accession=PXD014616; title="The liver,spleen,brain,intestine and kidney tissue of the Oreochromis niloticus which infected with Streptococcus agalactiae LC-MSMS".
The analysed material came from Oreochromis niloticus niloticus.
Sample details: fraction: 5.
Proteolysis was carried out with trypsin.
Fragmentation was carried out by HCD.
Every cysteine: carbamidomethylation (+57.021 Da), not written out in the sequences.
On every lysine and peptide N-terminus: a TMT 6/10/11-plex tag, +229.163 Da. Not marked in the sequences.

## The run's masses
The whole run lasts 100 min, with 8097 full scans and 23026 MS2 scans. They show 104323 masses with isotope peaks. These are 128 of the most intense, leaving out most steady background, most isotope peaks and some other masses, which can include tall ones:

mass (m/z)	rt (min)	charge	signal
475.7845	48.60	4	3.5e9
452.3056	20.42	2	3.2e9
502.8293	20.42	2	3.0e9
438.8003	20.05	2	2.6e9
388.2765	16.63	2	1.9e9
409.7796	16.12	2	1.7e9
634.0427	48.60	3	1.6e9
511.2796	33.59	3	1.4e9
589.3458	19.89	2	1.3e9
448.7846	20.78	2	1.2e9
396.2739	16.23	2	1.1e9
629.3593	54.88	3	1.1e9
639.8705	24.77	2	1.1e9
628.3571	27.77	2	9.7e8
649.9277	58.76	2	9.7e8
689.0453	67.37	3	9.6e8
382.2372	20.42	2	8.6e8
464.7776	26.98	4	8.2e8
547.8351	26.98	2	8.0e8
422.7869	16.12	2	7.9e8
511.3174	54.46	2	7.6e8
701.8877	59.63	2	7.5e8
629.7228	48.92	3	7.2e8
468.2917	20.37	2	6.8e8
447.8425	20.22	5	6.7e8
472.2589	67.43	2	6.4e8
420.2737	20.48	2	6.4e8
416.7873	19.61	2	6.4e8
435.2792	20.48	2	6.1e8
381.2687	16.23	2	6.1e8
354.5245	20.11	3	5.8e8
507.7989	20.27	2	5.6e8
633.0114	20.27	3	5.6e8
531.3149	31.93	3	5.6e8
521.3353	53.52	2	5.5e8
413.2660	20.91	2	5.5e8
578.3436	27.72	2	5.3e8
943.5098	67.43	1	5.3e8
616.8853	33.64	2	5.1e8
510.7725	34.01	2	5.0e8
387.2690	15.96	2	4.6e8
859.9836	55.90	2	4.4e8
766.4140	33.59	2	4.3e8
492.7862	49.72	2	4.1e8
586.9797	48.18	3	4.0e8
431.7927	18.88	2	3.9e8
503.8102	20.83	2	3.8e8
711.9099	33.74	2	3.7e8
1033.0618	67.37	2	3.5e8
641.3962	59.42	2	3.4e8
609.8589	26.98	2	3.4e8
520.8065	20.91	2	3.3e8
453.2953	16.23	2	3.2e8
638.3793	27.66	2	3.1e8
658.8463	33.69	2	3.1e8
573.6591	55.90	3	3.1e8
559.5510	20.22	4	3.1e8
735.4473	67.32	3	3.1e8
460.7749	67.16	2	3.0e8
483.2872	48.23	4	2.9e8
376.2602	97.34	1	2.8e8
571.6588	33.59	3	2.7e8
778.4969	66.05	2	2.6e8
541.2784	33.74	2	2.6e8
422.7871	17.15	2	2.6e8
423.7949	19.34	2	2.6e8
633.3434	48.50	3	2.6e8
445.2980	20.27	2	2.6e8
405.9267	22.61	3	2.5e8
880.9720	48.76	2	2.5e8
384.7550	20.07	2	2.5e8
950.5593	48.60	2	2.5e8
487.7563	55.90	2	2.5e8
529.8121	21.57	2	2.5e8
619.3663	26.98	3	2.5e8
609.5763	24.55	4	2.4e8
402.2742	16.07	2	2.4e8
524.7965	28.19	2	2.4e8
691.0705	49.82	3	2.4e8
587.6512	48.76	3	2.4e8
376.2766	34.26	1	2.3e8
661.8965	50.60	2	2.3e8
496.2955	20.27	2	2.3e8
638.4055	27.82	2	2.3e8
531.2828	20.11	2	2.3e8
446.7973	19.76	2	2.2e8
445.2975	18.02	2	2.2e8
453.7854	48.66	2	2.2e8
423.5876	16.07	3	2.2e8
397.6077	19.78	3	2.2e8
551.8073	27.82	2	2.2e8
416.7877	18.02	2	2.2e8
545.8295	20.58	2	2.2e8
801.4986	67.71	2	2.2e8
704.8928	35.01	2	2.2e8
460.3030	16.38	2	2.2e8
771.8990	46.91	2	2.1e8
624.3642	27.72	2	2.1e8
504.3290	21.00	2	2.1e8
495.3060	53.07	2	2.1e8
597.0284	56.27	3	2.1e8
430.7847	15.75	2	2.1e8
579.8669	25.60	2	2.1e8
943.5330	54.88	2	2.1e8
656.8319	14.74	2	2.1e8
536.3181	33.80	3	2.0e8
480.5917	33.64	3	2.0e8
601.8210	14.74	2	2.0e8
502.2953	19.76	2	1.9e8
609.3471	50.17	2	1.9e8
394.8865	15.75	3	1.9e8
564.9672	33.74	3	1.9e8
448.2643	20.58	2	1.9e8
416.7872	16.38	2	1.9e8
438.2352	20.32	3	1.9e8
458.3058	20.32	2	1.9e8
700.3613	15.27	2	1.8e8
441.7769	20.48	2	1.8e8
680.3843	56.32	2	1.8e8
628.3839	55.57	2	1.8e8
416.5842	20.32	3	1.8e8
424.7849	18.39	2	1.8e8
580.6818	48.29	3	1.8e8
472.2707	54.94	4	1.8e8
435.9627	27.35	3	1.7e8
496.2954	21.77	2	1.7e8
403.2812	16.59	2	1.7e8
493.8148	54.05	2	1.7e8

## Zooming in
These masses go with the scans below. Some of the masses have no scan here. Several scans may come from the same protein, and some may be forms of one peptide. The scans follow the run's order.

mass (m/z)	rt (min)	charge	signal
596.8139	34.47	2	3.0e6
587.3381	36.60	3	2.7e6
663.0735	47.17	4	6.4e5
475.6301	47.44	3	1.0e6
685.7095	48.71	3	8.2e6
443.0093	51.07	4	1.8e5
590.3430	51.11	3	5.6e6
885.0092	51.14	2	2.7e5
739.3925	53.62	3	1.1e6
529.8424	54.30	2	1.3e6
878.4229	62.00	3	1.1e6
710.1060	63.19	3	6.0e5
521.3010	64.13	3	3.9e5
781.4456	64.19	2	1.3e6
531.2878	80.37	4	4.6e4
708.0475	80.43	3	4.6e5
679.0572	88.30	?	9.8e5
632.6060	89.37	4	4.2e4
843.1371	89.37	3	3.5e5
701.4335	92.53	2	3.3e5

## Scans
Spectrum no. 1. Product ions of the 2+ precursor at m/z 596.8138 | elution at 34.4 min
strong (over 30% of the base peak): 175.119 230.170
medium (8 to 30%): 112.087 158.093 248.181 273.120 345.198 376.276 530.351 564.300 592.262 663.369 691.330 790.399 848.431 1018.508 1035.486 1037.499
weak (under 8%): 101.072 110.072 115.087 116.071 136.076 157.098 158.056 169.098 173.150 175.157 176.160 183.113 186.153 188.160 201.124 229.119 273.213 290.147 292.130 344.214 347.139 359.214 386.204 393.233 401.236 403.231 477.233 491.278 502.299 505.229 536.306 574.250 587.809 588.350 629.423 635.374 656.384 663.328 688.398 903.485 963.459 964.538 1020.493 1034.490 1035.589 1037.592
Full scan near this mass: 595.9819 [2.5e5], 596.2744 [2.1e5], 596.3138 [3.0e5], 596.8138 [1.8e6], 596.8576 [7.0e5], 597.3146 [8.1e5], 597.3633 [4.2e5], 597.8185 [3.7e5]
Sequence: DCSVVLDR
Confidence in the match: 99%
From: Phospholipase D family, member 7 (pld7, A0A669EZZ6)
Labelled peaks:
175.119,y1
290.147,y2
403.231,y3
502.299,y4
688.398,y6
848.431,y7
345.198,b1
505.229,b2
592.262,b3
691.330,b4
790.399,b5
903.485,b6
1018.508,b7
158.093,y1-NH3
273.120,y2-NH3
386.204,y3-NH3
574.250,b3-H2O
477.233,a2
587.809,precursor-H2O^2+
201.124,int(LD-CO)
229.119,int(LD)
347.139,int(CSV)
112.087,immonium R-NH3
230.170,whole tag
Another precursor seems to contribute: NGYVPGK/2 at m/z 596.86, with y1 376.276, b2 401.236, y3 530.351, b3 564.300, y4 629.423, b4 663.369

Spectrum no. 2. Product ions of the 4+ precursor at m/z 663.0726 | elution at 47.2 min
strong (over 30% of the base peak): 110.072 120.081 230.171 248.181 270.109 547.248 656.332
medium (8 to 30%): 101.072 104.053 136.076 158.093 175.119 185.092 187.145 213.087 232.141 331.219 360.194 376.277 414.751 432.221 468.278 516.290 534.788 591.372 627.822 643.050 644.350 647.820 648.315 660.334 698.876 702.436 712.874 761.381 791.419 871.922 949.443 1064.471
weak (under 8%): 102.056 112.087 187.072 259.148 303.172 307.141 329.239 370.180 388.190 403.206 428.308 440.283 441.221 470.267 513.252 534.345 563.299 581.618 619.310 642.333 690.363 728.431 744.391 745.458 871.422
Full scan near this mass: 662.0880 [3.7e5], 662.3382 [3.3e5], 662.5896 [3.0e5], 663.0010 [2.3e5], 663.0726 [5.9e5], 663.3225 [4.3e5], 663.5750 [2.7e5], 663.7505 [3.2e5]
Sequence: VVYHM(+15.99)QEGEGIPDGMTLDAEGR
Confidence in the match: 90%
From: Regucalcin (RGN, A0A669EV85)
Labelled peaks:
175.119,y1
232.141,y2
432.221,y4
547.248,y5
660.334,y6
761.381,y7
949.443,y9
1064.471,y10
329.239,b1
428.308,b2
591.372,b3
728.431,b4
158.093,y1-NH3
270.109,int(PDG)
101.072,immonium Q
102.056,immonium E
104.053,immonium M
110.072,immonium H
112.087,immonium R-NH3
136.076,immonium Y
230.171,whole tag

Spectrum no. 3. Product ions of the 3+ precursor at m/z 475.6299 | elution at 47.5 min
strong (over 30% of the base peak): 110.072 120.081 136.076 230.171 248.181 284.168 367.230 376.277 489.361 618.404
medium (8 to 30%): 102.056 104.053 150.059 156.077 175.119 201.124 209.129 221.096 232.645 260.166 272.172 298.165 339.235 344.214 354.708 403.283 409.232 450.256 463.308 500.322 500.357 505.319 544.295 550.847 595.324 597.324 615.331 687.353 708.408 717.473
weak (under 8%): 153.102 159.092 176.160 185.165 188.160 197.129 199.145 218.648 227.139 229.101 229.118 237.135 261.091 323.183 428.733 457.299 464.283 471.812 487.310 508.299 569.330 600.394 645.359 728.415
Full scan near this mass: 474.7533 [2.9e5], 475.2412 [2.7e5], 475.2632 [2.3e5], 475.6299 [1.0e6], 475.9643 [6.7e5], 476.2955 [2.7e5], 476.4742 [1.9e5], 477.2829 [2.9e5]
Sequence: HPMLVELK
Confidence in the match: 99%
From: U6 snRNA-associated Sm-like protein LSm4 (LSM4, I3K4G9)
Labelled peaks:
376.277,y1
489.361,y2
618.404,y3
717.473,y4
367.230,b1
464.283,b2
232.645,b2^2+
595.324,b3
298.165,b3^2+
708.408,b4
354.708,b4^2+
600.394,y3-H2O
339.235,a1
102.056,immonium E
104.053,immonium M
110.072,immonium H
230.171,whole tag

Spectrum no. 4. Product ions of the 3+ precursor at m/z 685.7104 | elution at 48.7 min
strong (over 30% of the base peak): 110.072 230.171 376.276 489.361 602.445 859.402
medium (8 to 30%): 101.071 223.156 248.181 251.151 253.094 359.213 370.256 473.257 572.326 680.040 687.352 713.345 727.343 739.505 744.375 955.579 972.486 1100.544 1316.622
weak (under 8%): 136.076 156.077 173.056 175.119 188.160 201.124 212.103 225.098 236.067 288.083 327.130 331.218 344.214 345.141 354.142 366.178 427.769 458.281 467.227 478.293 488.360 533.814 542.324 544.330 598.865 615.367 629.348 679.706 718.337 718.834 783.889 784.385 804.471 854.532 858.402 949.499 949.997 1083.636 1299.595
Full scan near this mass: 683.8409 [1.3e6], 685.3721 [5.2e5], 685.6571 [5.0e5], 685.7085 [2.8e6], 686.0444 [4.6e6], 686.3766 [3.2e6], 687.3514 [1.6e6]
Sequence: ENVGDDIQTDHLIK
Confidence in the match: 99%
From: Deoxynucleotidyltransferase terminal-interacting protein 1 (dnttip1, A0A669EQT9)
Labelled peaks:
376.276,y1
489.361,y2
602.445,y3
739.505,y4
370.256,y4^2+
854.532,y5
427.769,y5^2+
955.579,y6
478.293,y6^2+
1083.636,y7
542.324,y7^2+
598.865,y8^2+
359.213,b1
473.257,b2
572.326,b3
629.348,b4
744.375,b5
859.402,b6
972.486,b7
1100.544,b8
1316.622,b10
727.343,b11^2+
783.889,b12^2+
533.814,y7-NH3^2+
1299.595,b10-NH3
718.337,b11-H2O^2+
718.834,b11-NH3^2+
331.218,a1
544.330,a3
679.706,precursor-H2O^3+
680.040,precursor-NH3^3+
173.056,int(GD)
223.156,int(HL-CO)
225.098,int(DH-CO)
251.151,int(HL)
253.094,int(DH)
288.083,int(GDD)
327.130,int(QTD-H2O)
345.141,int(QTD)
354.142,int(TDH)
366.178,int(DHL)
467.227,int(TDHL)
101.071,immonium Q
110.072,immonium H
230.171,whole tag
784.385,b12^2+ iso1

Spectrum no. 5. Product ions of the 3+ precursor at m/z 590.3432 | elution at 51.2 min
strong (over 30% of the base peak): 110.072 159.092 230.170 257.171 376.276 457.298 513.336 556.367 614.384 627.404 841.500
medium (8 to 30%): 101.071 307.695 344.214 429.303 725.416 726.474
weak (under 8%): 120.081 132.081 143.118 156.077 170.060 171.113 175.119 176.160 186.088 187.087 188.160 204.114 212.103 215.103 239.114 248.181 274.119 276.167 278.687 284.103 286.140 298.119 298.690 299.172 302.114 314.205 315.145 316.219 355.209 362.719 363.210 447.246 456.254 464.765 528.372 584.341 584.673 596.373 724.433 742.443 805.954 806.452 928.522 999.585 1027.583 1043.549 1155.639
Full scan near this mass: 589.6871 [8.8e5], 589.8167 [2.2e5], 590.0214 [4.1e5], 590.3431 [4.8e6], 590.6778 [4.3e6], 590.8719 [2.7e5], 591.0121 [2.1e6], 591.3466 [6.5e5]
Sequence: NIVAVDWQTHK
Confidence in the match: 99%
From: Regucalcin (RGN, A0A669EV85)
Labelled peaks:
376.276,y1
513.336,y2
257.171,y2^2+
614.384,y3
307.695,y3^2+
742.443,y4
928.522,y5
464.765,y5^2+
1043.549,y6
344.214,b1
457.298,b2
556.367,b3
627.404,b4
726.474,b5
841.500,b6
1027.583,b7
1155.639,b8
596.373,y3-H2O
298.690,y3-H2O^2+
724.433,y4-H2O
725.416,y4-NH3
362.719,y4-H2O^2+
363.210,y4-NH3^2+
456.254,y5-NH3^2+
316.219,a1
429.303,a2
528.372,a3
999.585,a7
584.341,precursor-H2O^3+
584.673,precursor-NH3^3+
143.118,int(VA-CO)
171.113,int(VA)
215.103,int(VD)
239.114,int(TH)
274.119,int(DW-CO)
286.140,int(AVD)
302.114,int(DW)
315.145,int(WQ)
101.071,immonium Q
110.072,immonium H
159.092,immonium W
230.170,whole tag

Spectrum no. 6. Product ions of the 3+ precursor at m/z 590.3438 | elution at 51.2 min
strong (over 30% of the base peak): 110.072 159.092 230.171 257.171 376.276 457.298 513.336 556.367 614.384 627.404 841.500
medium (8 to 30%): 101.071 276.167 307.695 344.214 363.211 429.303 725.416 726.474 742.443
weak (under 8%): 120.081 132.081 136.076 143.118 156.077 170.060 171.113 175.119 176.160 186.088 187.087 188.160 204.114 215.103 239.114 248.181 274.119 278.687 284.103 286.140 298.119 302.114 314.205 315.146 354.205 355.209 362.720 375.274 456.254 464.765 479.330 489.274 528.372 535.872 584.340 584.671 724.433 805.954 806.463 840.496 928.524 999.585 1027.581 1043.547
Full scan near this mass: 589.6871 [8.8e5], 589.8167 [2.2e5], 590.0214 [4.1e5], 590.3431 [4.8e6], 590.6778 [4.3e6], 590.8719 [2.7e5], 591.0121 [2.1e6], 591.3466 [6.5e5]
Same precursor as scan 5 and at about the same time. Shared peaks include that scan's y2, y2^2+, y3, y3^2+, y4, y5, y5^2+ and y6.
Sequence: NIVAVDWQTHK
Confidence in the match: 99%
From: Regucalcin (RGN, A0A669EV85)
Labelled peaks:
376.276,y1
513.336,y2
257.171,y2^2+
614.384,y3
307.695,y3^2+
742.443,y4
928.524,y5
464.765,y5^2+
1043.547,y6
344.214,b1
457.298,b2
556.367,b3
627.404,b4
726.474,b5
841.500,b6
1027.581,b7
724.433,y4-H2O
725.416,y4-NH3
362.720,y4-H2O^2+
363.211,y4-NH3^2+
456.254,y5-NH3^2+
429.303,a2
528.372,a3
999.585,a7
584.340,precursor-H2O^3+
584.671,precursor-NH3^3+
143.118,int(VA-CO)
171.113,int(VA)
215.103,int(VD)
239.114,int(TH)
274.119,int(DW-CO)
286.140,int(AVD)
302.114,int(DW)
315.146,int(WQ)
101.071,immonium Q
110.072,immonium H
159.092,immonium W
230.171,whole tag

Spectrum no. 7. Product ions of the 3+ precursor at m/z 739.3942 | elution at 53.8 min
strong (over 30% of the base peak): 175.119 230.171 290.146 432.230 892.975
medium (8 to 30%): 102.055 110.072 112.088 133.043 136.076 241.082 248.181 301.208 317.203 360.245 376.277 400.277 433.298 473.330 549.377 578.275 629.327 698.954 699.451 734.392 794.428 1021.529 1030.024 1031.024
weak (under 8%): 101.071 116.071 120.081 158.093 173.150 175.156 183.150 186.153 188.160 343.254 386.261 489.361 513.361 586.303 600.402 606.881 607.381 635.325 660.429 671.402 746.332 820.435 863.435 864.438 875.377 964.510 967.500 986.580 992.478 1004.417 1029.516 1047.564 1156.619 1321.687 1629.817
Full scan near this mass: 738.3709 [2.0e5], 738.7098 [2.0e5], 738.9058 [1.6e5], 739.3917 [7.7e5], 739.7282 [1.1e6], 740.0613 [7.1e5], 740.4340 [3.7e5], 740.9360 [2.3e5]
Sequence: SDPGCEELIKPLEDR
Confidence in the match: 99%
From: Uncharacterized LOC109194303 (LOC109194303, A0A669DF06)
Labelled peaks:
175.119,y1
290.146,y2
629.327,y5
986.580,y6
606.881,y8^2+
671.402,y9^2+
892.975,y13^2+
317.203,b1
432.230,b2
586.303,b4
746.332,b5
875.377,b6
1004.417,b7
794.428,b10^2+
1021.529,b14^2+
158.093,y1-NH3
102.055,immonium E
112.088,immonium R-NH3
133.043,immonium C(cam)
230.171,whole tag
607.381,y8^2+ iso1

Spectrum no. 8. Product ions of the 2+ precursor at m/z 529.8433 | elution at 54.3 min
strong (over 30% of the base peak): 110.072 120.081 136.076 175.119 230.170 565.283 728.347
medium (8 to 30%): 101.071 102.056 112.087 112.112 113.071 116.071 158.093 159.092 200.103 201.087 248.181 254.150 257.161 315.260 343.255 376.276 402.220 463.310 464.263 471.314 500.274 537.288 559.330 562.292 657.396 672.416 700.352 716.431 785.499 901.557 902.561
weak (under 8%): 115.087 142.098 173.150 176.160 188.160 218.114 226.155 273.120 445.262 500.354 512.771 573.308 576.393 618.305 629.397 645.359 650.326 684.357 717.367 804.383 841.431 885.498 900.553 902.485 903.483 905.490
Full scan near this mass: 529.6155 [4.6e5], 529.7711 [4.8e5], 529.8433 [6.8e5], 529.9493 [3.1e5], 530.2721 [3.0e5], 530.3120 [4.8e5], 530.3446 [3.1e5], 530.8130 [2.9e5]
Sequence: LSEIIVR
Confidence in the match: 99%
From: NCK associated protein 1 like (NCKAP1L, A0A669EQ98)
Labelled peaks:
175.119,y1
500.354,y4
629.397,y5
716.431,y6
343.255,b1
559.330,b3
672.416,b4
785.499,b5
158.093,y1-NH3
257.161,y2-NH3
315.260,a1
102.056,immonium E
112.087,immonium R-NH3
230.170,whole tag

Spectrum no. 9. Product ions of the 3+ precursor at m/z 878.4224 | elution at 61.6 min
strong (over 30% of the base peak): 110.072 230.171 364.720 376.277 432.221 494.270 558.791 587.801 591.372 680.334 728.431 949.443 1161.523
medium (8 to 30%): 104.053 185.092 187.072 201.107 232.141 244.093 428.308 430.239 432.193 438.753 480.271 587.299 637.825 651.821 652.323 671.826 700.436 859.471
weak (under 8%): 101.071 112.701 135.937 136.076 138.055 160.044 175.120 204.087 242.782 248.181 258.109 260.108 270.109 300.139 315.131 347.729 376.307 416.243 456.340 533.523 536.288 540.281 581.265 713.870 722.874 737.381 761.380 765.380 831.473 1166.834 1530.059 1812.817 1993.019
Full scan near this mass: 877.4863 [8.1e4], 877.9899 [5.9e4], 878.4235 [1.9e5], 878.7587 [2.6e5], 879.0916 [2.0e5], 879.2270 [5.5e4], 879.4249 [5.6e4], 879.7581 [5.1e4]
Against scan 2, the neutral mass is about 16.02 Da lighter. Recurring here: that scan's b2, b3, b4, y1, y2, y4, y7 and y9.
Sequence: VVYHMQEGEGIPDGMTLDAEGR
Confidence in the match: 99%
From: Regucalcin (RGN, A0A669EV85)
Labelled peaks:
175.120,y1
232.141,y2
432.221,y4
761.380,y7
949.443,y9
1161.523,y11
581.265,y11^2+
428.308,b2
591.372,b3
728.431,b4
364.720,b4^2+
859.471,b5
430.239,b5^2+
494.270,b6^2+
558.791,b7^2+
587.299,b8^2+
651.821,b9^2+
680.334,b10^2+
671.826,b10-NH3^2+
700.436,a4
831.473,a5
187.072,int(EG)
244.093,int(GEG)
258.109,int(QE)
260.108,int(MQ)
270.109,int(PDG)
315.131,int(QEG)
101.071,immonium Q
104.053,immonium M
110.072,immonium H
136.076,immonium Y
230.171,whole tag
587.801,b8^2+ iso1
652.323,b9^2+ iso1

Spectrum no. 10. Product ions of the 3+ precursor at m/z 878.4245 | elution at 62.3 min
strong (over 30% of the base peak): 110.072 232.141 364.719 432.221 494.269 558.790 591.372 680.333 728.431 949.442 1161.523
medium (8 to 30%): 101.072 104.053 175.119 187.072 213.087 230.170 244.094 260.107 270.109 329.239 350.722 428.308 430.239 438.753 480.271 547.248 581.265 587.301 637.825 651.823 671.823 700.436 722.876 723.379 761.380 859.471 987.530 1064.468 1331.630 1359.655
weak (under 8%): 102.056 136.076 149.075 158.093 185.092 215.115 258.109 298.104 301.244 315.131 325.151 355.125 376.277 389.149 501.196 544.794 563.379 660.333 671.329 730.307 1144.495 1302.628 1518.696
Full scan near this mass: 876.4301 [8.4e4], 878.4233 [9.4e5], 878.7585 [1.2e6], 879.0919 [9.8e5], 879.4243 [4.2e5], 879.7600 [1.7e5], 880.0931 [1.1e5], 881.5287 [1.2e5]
The same precursor as scan 9. The peaks in common include scan 9's b10^2+, y1, y2, y4, y7, y9, y11 and y11^2+.
Sequence: VVYHMQEGEGIPDGMTLDAEGR
Confidence in the match: 99%
From: Regucalcin (RGN, A0A669EV85)
Labelled peaks:
175.119,y1
232.141,y2
432.221,y4
547.248,y5
660.333,y6
761.380,y7
949.442,y9
1064.468,y10
1161.523,y11
581.265,y11^2+
1331.630,y13
329.239,b1
428.308,b2
591.372,b3
728.431,b4
364.719,b4^2+
859.471,b5
430.239,b5^2+
987.530,b6
494.269,b6^2+
558.790,b7^2+
587.301,b8^2+
1302.628,b9
651.823,b9^2+
1359.655,b10
680.333,b10^2+
158.093,y1-NH3
215.115,y2-NH3
1144.495,y11-NH3
671.329,b10-H2O^2+
671.823,b10-NH3^2+
301.244,a1
563.379,a3
700.436,a4
185.092,int(PD-CO)
187.072,int(EG)
213.087,int(PD)
244.094,int(GEG)
258.109,int(QE)
260.107,int(MQ)
270.109,int(PDG)
315.131,int(QEG)
389.149,int(MQE)
101.072,immonium Q
102.056,immonium E
104.053,immonium M
110.072,immonium H
136.076,immonium Y
230.170,whole tag

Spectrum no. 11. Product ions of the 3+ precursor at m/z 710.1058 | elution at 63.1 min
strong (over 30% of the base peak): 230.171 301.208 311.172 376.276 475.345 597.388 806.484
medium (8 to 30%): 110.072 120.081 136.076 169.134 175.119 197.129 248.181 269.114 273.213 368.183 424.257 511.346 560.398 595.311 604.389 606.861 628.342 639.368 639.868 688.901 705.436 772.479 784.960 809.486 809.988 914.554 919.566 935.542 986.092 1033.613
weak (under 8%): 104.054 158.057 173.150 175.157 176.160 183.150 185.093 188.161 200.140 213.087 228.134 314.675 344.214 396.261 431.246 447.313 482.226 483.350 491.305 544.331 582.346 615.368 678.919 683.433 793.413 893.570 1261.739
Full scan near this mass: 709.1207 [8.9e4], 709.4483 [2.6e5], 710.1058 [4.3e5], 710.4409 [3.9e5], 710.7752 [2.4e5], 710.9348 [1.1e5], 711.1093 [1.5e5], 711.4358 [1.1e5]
Sequence: APLPLKDYPDLAK
Confidence in the match: 99%
From: NCK associated protein 1 like (NCKAP1L, A0A669EQ98)
Labelled peaks:
376.276,y1
447.313,y2
560.398,y3
772.479,y5
935.542,y6
809.486,y10^2+
914.554,y12^2+
301.208,b1
511.346,b3
597.388,b7^2+
678.919,b8^2+
784.960,b10^2+
273.213,a1
483.350,a3
683.433,int(PLKD)
893.570,int(PLPLKD)
136.076,immonium Y
230.171,whole tag
809.988,y10^2+ iso1

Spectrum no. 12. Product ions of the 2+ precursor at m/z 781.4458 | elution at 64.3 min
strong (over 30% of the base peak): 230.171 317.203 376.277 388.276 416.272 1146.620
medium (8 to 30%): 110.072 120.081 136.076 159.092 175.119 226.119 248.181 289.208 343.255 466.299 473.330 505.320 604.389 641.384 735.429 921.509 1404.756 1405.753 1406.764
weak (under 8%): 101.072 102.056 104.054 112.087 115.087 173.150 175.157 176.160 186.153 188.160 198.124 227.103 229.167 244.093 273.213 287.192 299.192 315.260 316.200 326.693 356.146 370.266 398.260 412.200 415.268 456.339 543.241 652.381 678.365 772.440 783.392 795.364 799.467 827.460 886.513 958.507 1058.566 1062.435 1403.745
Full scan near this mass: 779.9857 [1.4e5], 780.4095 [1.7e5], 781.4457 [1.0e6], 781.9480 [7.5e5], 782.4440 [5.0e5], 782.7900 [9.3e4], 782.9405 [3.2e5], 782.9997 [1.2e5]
Sequence: SVPQWMVEK
Confidence in the match: 99%
From: Deoxynucleotidyltransferase terminal-interacting protein 1 (dnttip1, A0A669EQT9)
Labelled peaks:
376.277,y1
505.320,y2
604.389,y3
735.429,y4
921.509,y5
1146.620,y7
317.203,b1
416.272,b2
641.384,b4
827.460,b5
958.507,b6
398.260,b2-H2O
289.208,a1
388.276,a2
799.467,a5
772.440,precursor-H2O^2+
198.124,int(PQ-CO)
226.119,int(PQ)
412.200,int(PQW)
543.241,int(PQWM)
101.072,immonium Q
102.056,immonium E
104.054,immonium M
159.092,immonium W
230.171,whole tag

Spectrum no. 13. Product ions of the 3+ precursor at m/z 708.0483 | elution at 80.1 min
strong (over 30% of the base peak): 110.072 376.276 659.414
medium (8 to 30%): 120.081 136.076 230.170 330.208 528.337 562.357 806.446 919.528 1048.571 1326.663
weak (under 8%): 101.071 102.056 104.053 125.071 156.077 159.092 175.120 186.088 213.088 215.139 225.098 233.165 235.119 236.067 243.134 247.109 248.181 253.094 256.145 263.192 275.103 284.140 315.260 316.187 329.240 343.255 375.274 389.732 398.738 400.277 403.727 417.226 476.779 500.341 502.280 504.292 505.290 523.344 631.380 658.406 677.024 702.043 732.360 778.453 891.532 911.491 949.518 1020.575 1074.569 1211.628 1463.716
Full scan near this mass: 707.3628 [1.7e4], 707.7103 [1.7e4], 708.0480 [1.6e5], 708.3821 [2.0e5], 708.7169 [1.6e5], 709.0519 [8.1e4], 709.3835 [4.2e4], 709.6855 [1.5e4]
Sequence: LGQMFLEYDHPWK
Confidence in the match: 99%
From: NCK associated protein 1 like (NCKAP1L, A0A669EQ98)
Labelled peaks:
376.276,y1
562.357,y2
659.414,y3
330.208,y3^2+
398.738,y4^2+
911.491,y5
343.255,b1
400.277,b2
528.337,b3
806.446,b5
919.528,b6
1048.571,b7
1211.628,b8
1326.663,b9
1463.716,b10
732.360,b10^2+
778.453,y4-H2O
315.260,a1
500.341,a3
891.532,a6
1020.575,a7
702.043,precursor-H2O^3+
186.088,int(GQ)
215.139,int(LE-CO)
225.098,int(DH-CO)
235.119,int(HP)
243.134,int(LE)
253.094,int(DH)
256.145,int(PW-CO)
284.140,int(PW)
101.071,immonium Q
102.056,immonium E
104.053,immonium M
110.072,immonium H
120.081,immonium F
136.076,immonium Y
159.092,immonium W
230.170,whole tag

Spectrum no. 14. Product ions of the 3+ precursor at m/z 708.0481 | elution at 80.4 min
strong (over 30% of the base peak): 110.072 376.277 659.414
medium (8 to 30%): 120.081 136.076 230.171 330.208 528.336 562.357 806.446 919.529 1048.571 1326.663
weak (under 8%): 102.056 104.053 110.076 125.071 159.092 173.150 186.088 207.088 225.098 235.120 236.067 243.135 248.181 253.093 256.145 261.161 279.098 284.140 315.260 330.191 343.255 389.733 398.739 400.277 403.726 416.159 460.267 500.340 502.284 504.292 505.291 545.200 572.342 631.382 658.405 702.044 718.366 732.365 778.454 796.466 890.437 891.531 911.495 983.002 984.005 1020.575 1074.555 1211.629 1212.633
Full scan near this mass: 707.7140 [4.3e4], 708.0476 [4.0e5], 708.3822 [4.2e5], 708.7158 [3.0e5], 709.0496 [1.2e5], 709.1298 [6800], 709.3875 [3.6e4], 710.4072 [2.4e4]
Same precursor as scan 13 and at about the same time. The peaks in common include scan 13's b9, b10^2+, y1, y2, y3, y3^2+, y4^2+ and y5.
Sequence: LGQMFLEYDHPWK
Confidence in the match: 99%
From: NCK associated protein 1 like (NCKAP1L, A0A669EQ98)
Labelled peaks:
376.277,y1
562.357,y2
659.414,y3
330.208,y3^2+
796.466,y4
398.739,y4^2+
911.495,y5
1074.555,y6
890.437,y12^2+
343.255,b1
400.277,b2
528.336,b3
806.446,b5
919.529,b6
1048.571,b7
1211.629,b8
1326.663,b9
732.365,b10^2+
778.454,y4-H2O
315.260,a1
500.340,a3
891.531,a6
1020.575,a7
702.044,precursor-H2O^3+
186.088,int(GQ)
225.098,int(DH-CO)
235.120,int(HP)
243.135,int(LE)
253.093,int(DH)
256.145,int(PW-CO)
261.161,int(FL)
279.098,int(YD)
284.140,int(PW)
416.159,int(YDH)
545.200,int(EYDH)
102.056,immonium E
104.053,immonium M
110.072,immonium H
120.081,immonium F
136.076,immonium Y
159.092,immonium W
230.171,whole tag
1212.633,b8 iso1

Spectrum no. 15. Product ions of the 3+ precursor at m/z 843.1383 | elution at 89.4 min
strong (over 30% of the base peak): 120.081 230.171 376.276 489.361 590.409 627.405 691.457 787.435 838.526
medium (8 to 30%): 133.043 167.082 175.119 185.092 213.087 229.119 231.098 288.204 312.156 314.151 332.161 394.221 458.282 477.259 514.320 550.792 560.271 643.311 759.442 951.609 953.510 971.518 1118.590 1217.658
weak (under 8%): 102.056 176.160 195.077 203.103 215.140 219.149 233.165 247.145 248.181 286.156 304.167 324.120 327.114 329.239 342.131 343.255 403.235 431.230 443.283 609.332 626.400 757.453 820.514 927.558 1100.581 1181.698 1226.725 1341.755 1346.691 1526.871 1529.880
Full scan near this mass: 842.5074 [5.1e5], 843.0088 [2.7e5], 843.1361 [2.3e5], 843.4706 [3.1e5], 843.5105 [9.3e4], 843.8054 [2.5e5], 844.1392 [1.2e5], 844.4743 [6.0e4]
Sequence: VNALCPSFVETELFTTIK
Confidence in the match: 99%
From: 15-hydroxyprostaglandin dehydrogenase [NAD(+)] (I3KL37)
Labelled peaks:
376.276,y1
489.361,y2
590.409,y3
691.457,y4
838.526,y5
951.609,y6
1181.698,y8
329.239,b1
443.283,b2
514.320,b3
627.405,b4
787.435,b5
971.518,b7
1118.590,b8
1217.658,b9
1346.691,b10
820.514,y5-H2O
953.510,b7-H2O
1100.581,b8-H2O
759.442,a5
167.082,int(PS-H2O)
185.092,int(PS)
203.103,int(TT)
213.087,int(ET-H2O)
215.140,int(TI)
219.149,int(FV-CO)
229.119,int(VE)
231.098,int(ET)
247.145,int(FV)
314.151,int(PSF-H2O)
332.161,int(PSF)
431.230,int(PSFV)
560.271,int(PSFVE)
102.056,immonium E
120.081,immonium F
133.043,immonium C(cam)
230.171,whole tag

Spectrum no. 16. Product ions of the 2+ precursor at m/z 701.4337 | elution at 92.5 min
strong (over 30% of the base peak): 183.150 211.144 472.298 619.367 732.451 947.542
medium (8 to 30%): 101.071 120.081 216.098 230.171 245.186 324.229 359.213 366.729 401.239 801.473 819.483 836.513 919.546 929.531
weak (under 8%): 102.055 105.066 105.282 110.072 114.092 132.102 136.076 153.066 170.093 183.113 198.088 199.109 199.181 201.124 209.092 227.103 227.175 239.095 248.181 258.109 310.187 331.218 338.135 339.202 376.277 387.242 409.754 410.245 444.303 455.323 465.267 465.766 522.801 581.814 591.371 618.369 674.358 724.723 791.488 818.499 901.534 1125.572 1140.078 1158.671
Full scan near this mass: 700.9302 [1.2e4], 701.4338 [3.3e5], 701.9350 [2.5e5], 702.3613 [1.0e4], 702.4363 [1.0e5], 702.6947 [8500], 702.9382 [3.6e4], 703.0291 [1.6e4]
Sequence: EIFLSQPILL
Confidence in the match: 99%
From: Serine/threonine-protein phosphatase (PPP1CB, A0A669CL24)
Labelled peaks:
132.102,y1
245.186,y2
455.323,y4
359.213,b1
472.298,b2
619.367,b3
732.451,b4
819.483,b5
947.542,b6
114.092,y1-H2O
227.175,y2-H2O
801.473,b5-H2O
929.531,b6-H2O
331.218,a1
444.303,a2
591.371,a3
791.488,a5
919.546,a6
183.113,int(LS-H2O)
183.150,int(PI-CO)
198.088,int(SQ-H2O)
201.124,int(LS)
211.144,int(PI)
216.098,int(SQ)
324.229,int(PIL)
339.202,int(QPI)
101.071,immonium Q
102.055,immonium E
120.081,immonium F
230.171,whole tag

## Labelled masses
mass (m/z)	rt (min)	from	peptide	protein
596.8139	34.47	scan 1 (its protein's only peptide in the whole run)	DCSVVLDR	pld7 (rests on one peptide)
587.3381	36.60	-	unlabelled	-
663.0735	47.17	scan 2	VVYHM(+15.99)QEGEGIPDGMTLDAEGR	RGN
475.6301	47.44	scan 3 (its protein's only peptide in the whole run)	HPMLVELK	LSM4 (rests on one peptide)
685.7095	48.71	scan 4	ENVGDDIQTDHLIK	dnttip1
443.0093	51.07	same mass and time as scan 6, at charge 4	NIVAVDWQTHK	RGN
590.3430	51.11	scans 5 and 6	NIVAVDWQTHK	RGN
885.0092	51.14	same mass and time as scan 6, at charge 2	NIVAVDWQTHK	RGN
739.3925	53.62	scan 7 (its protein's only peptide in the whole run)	SDPGCEELIKPLEDR	Uncharacterized LOC109194303 (A0A669DF06) (rests on one peptide)
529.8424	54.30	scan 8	LSEIIVR	NCKAP1L
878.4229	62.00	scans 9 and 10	VVYHMQEGEGIPDGMTLDAEGR	RGN
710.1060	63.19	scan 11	APLPLKDYPDLAK	NCKAP1L
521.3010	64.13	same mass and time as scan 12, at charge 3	SVPQWMVEK	dnttip1
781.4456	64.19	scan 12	SVPQWMVEK	dnttip1
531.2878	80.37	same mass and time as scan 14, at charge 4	LGQMFLEYDHPWK	NCKAP1L
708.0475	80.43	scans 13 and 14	LGQMFLEYDHPWK	NCKAP1L
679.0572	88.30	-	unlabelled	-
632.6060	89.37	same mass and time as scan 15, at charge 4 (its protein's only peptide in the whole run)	VNALCPSFVETELFTTIK	15-hydroxyprostaglandin dehydrogenase [NAD(+)] (I3KL37) (rests on one peptide)
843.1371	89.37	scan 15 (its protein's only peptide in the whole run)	VNALCPSFVETELFTTIK	15-hydroxyprostaglandin dehydrogenase [NAD(+)] (I3KL37) (rests on one peptide)
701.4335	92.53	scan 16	EIFLSQPILL	PPP1CB

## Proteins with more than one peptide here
- Scans 2, 5, 6, 9 and 10: 2 peptides of Regucalcin (RGN, A0A669EV85). These scans cover residues 76-86 and 190-211 of its 297 residues.
- Scans 4 and 12: 2 peptides of Deoxynucleotidyltransferase terminal-interacting protein 1 (dnttip1, A0A669EQT9). These scans cover residues 166-179 and 357-365 of its 378 residues.
- Scans 8, 11, 13 and 14: 3 peptides of NCK associated protein 1 like (NCKAP1L, A0A669EQ98). These scans cover residues 172-184, 497-509 and 711-717 of its 1123 residues.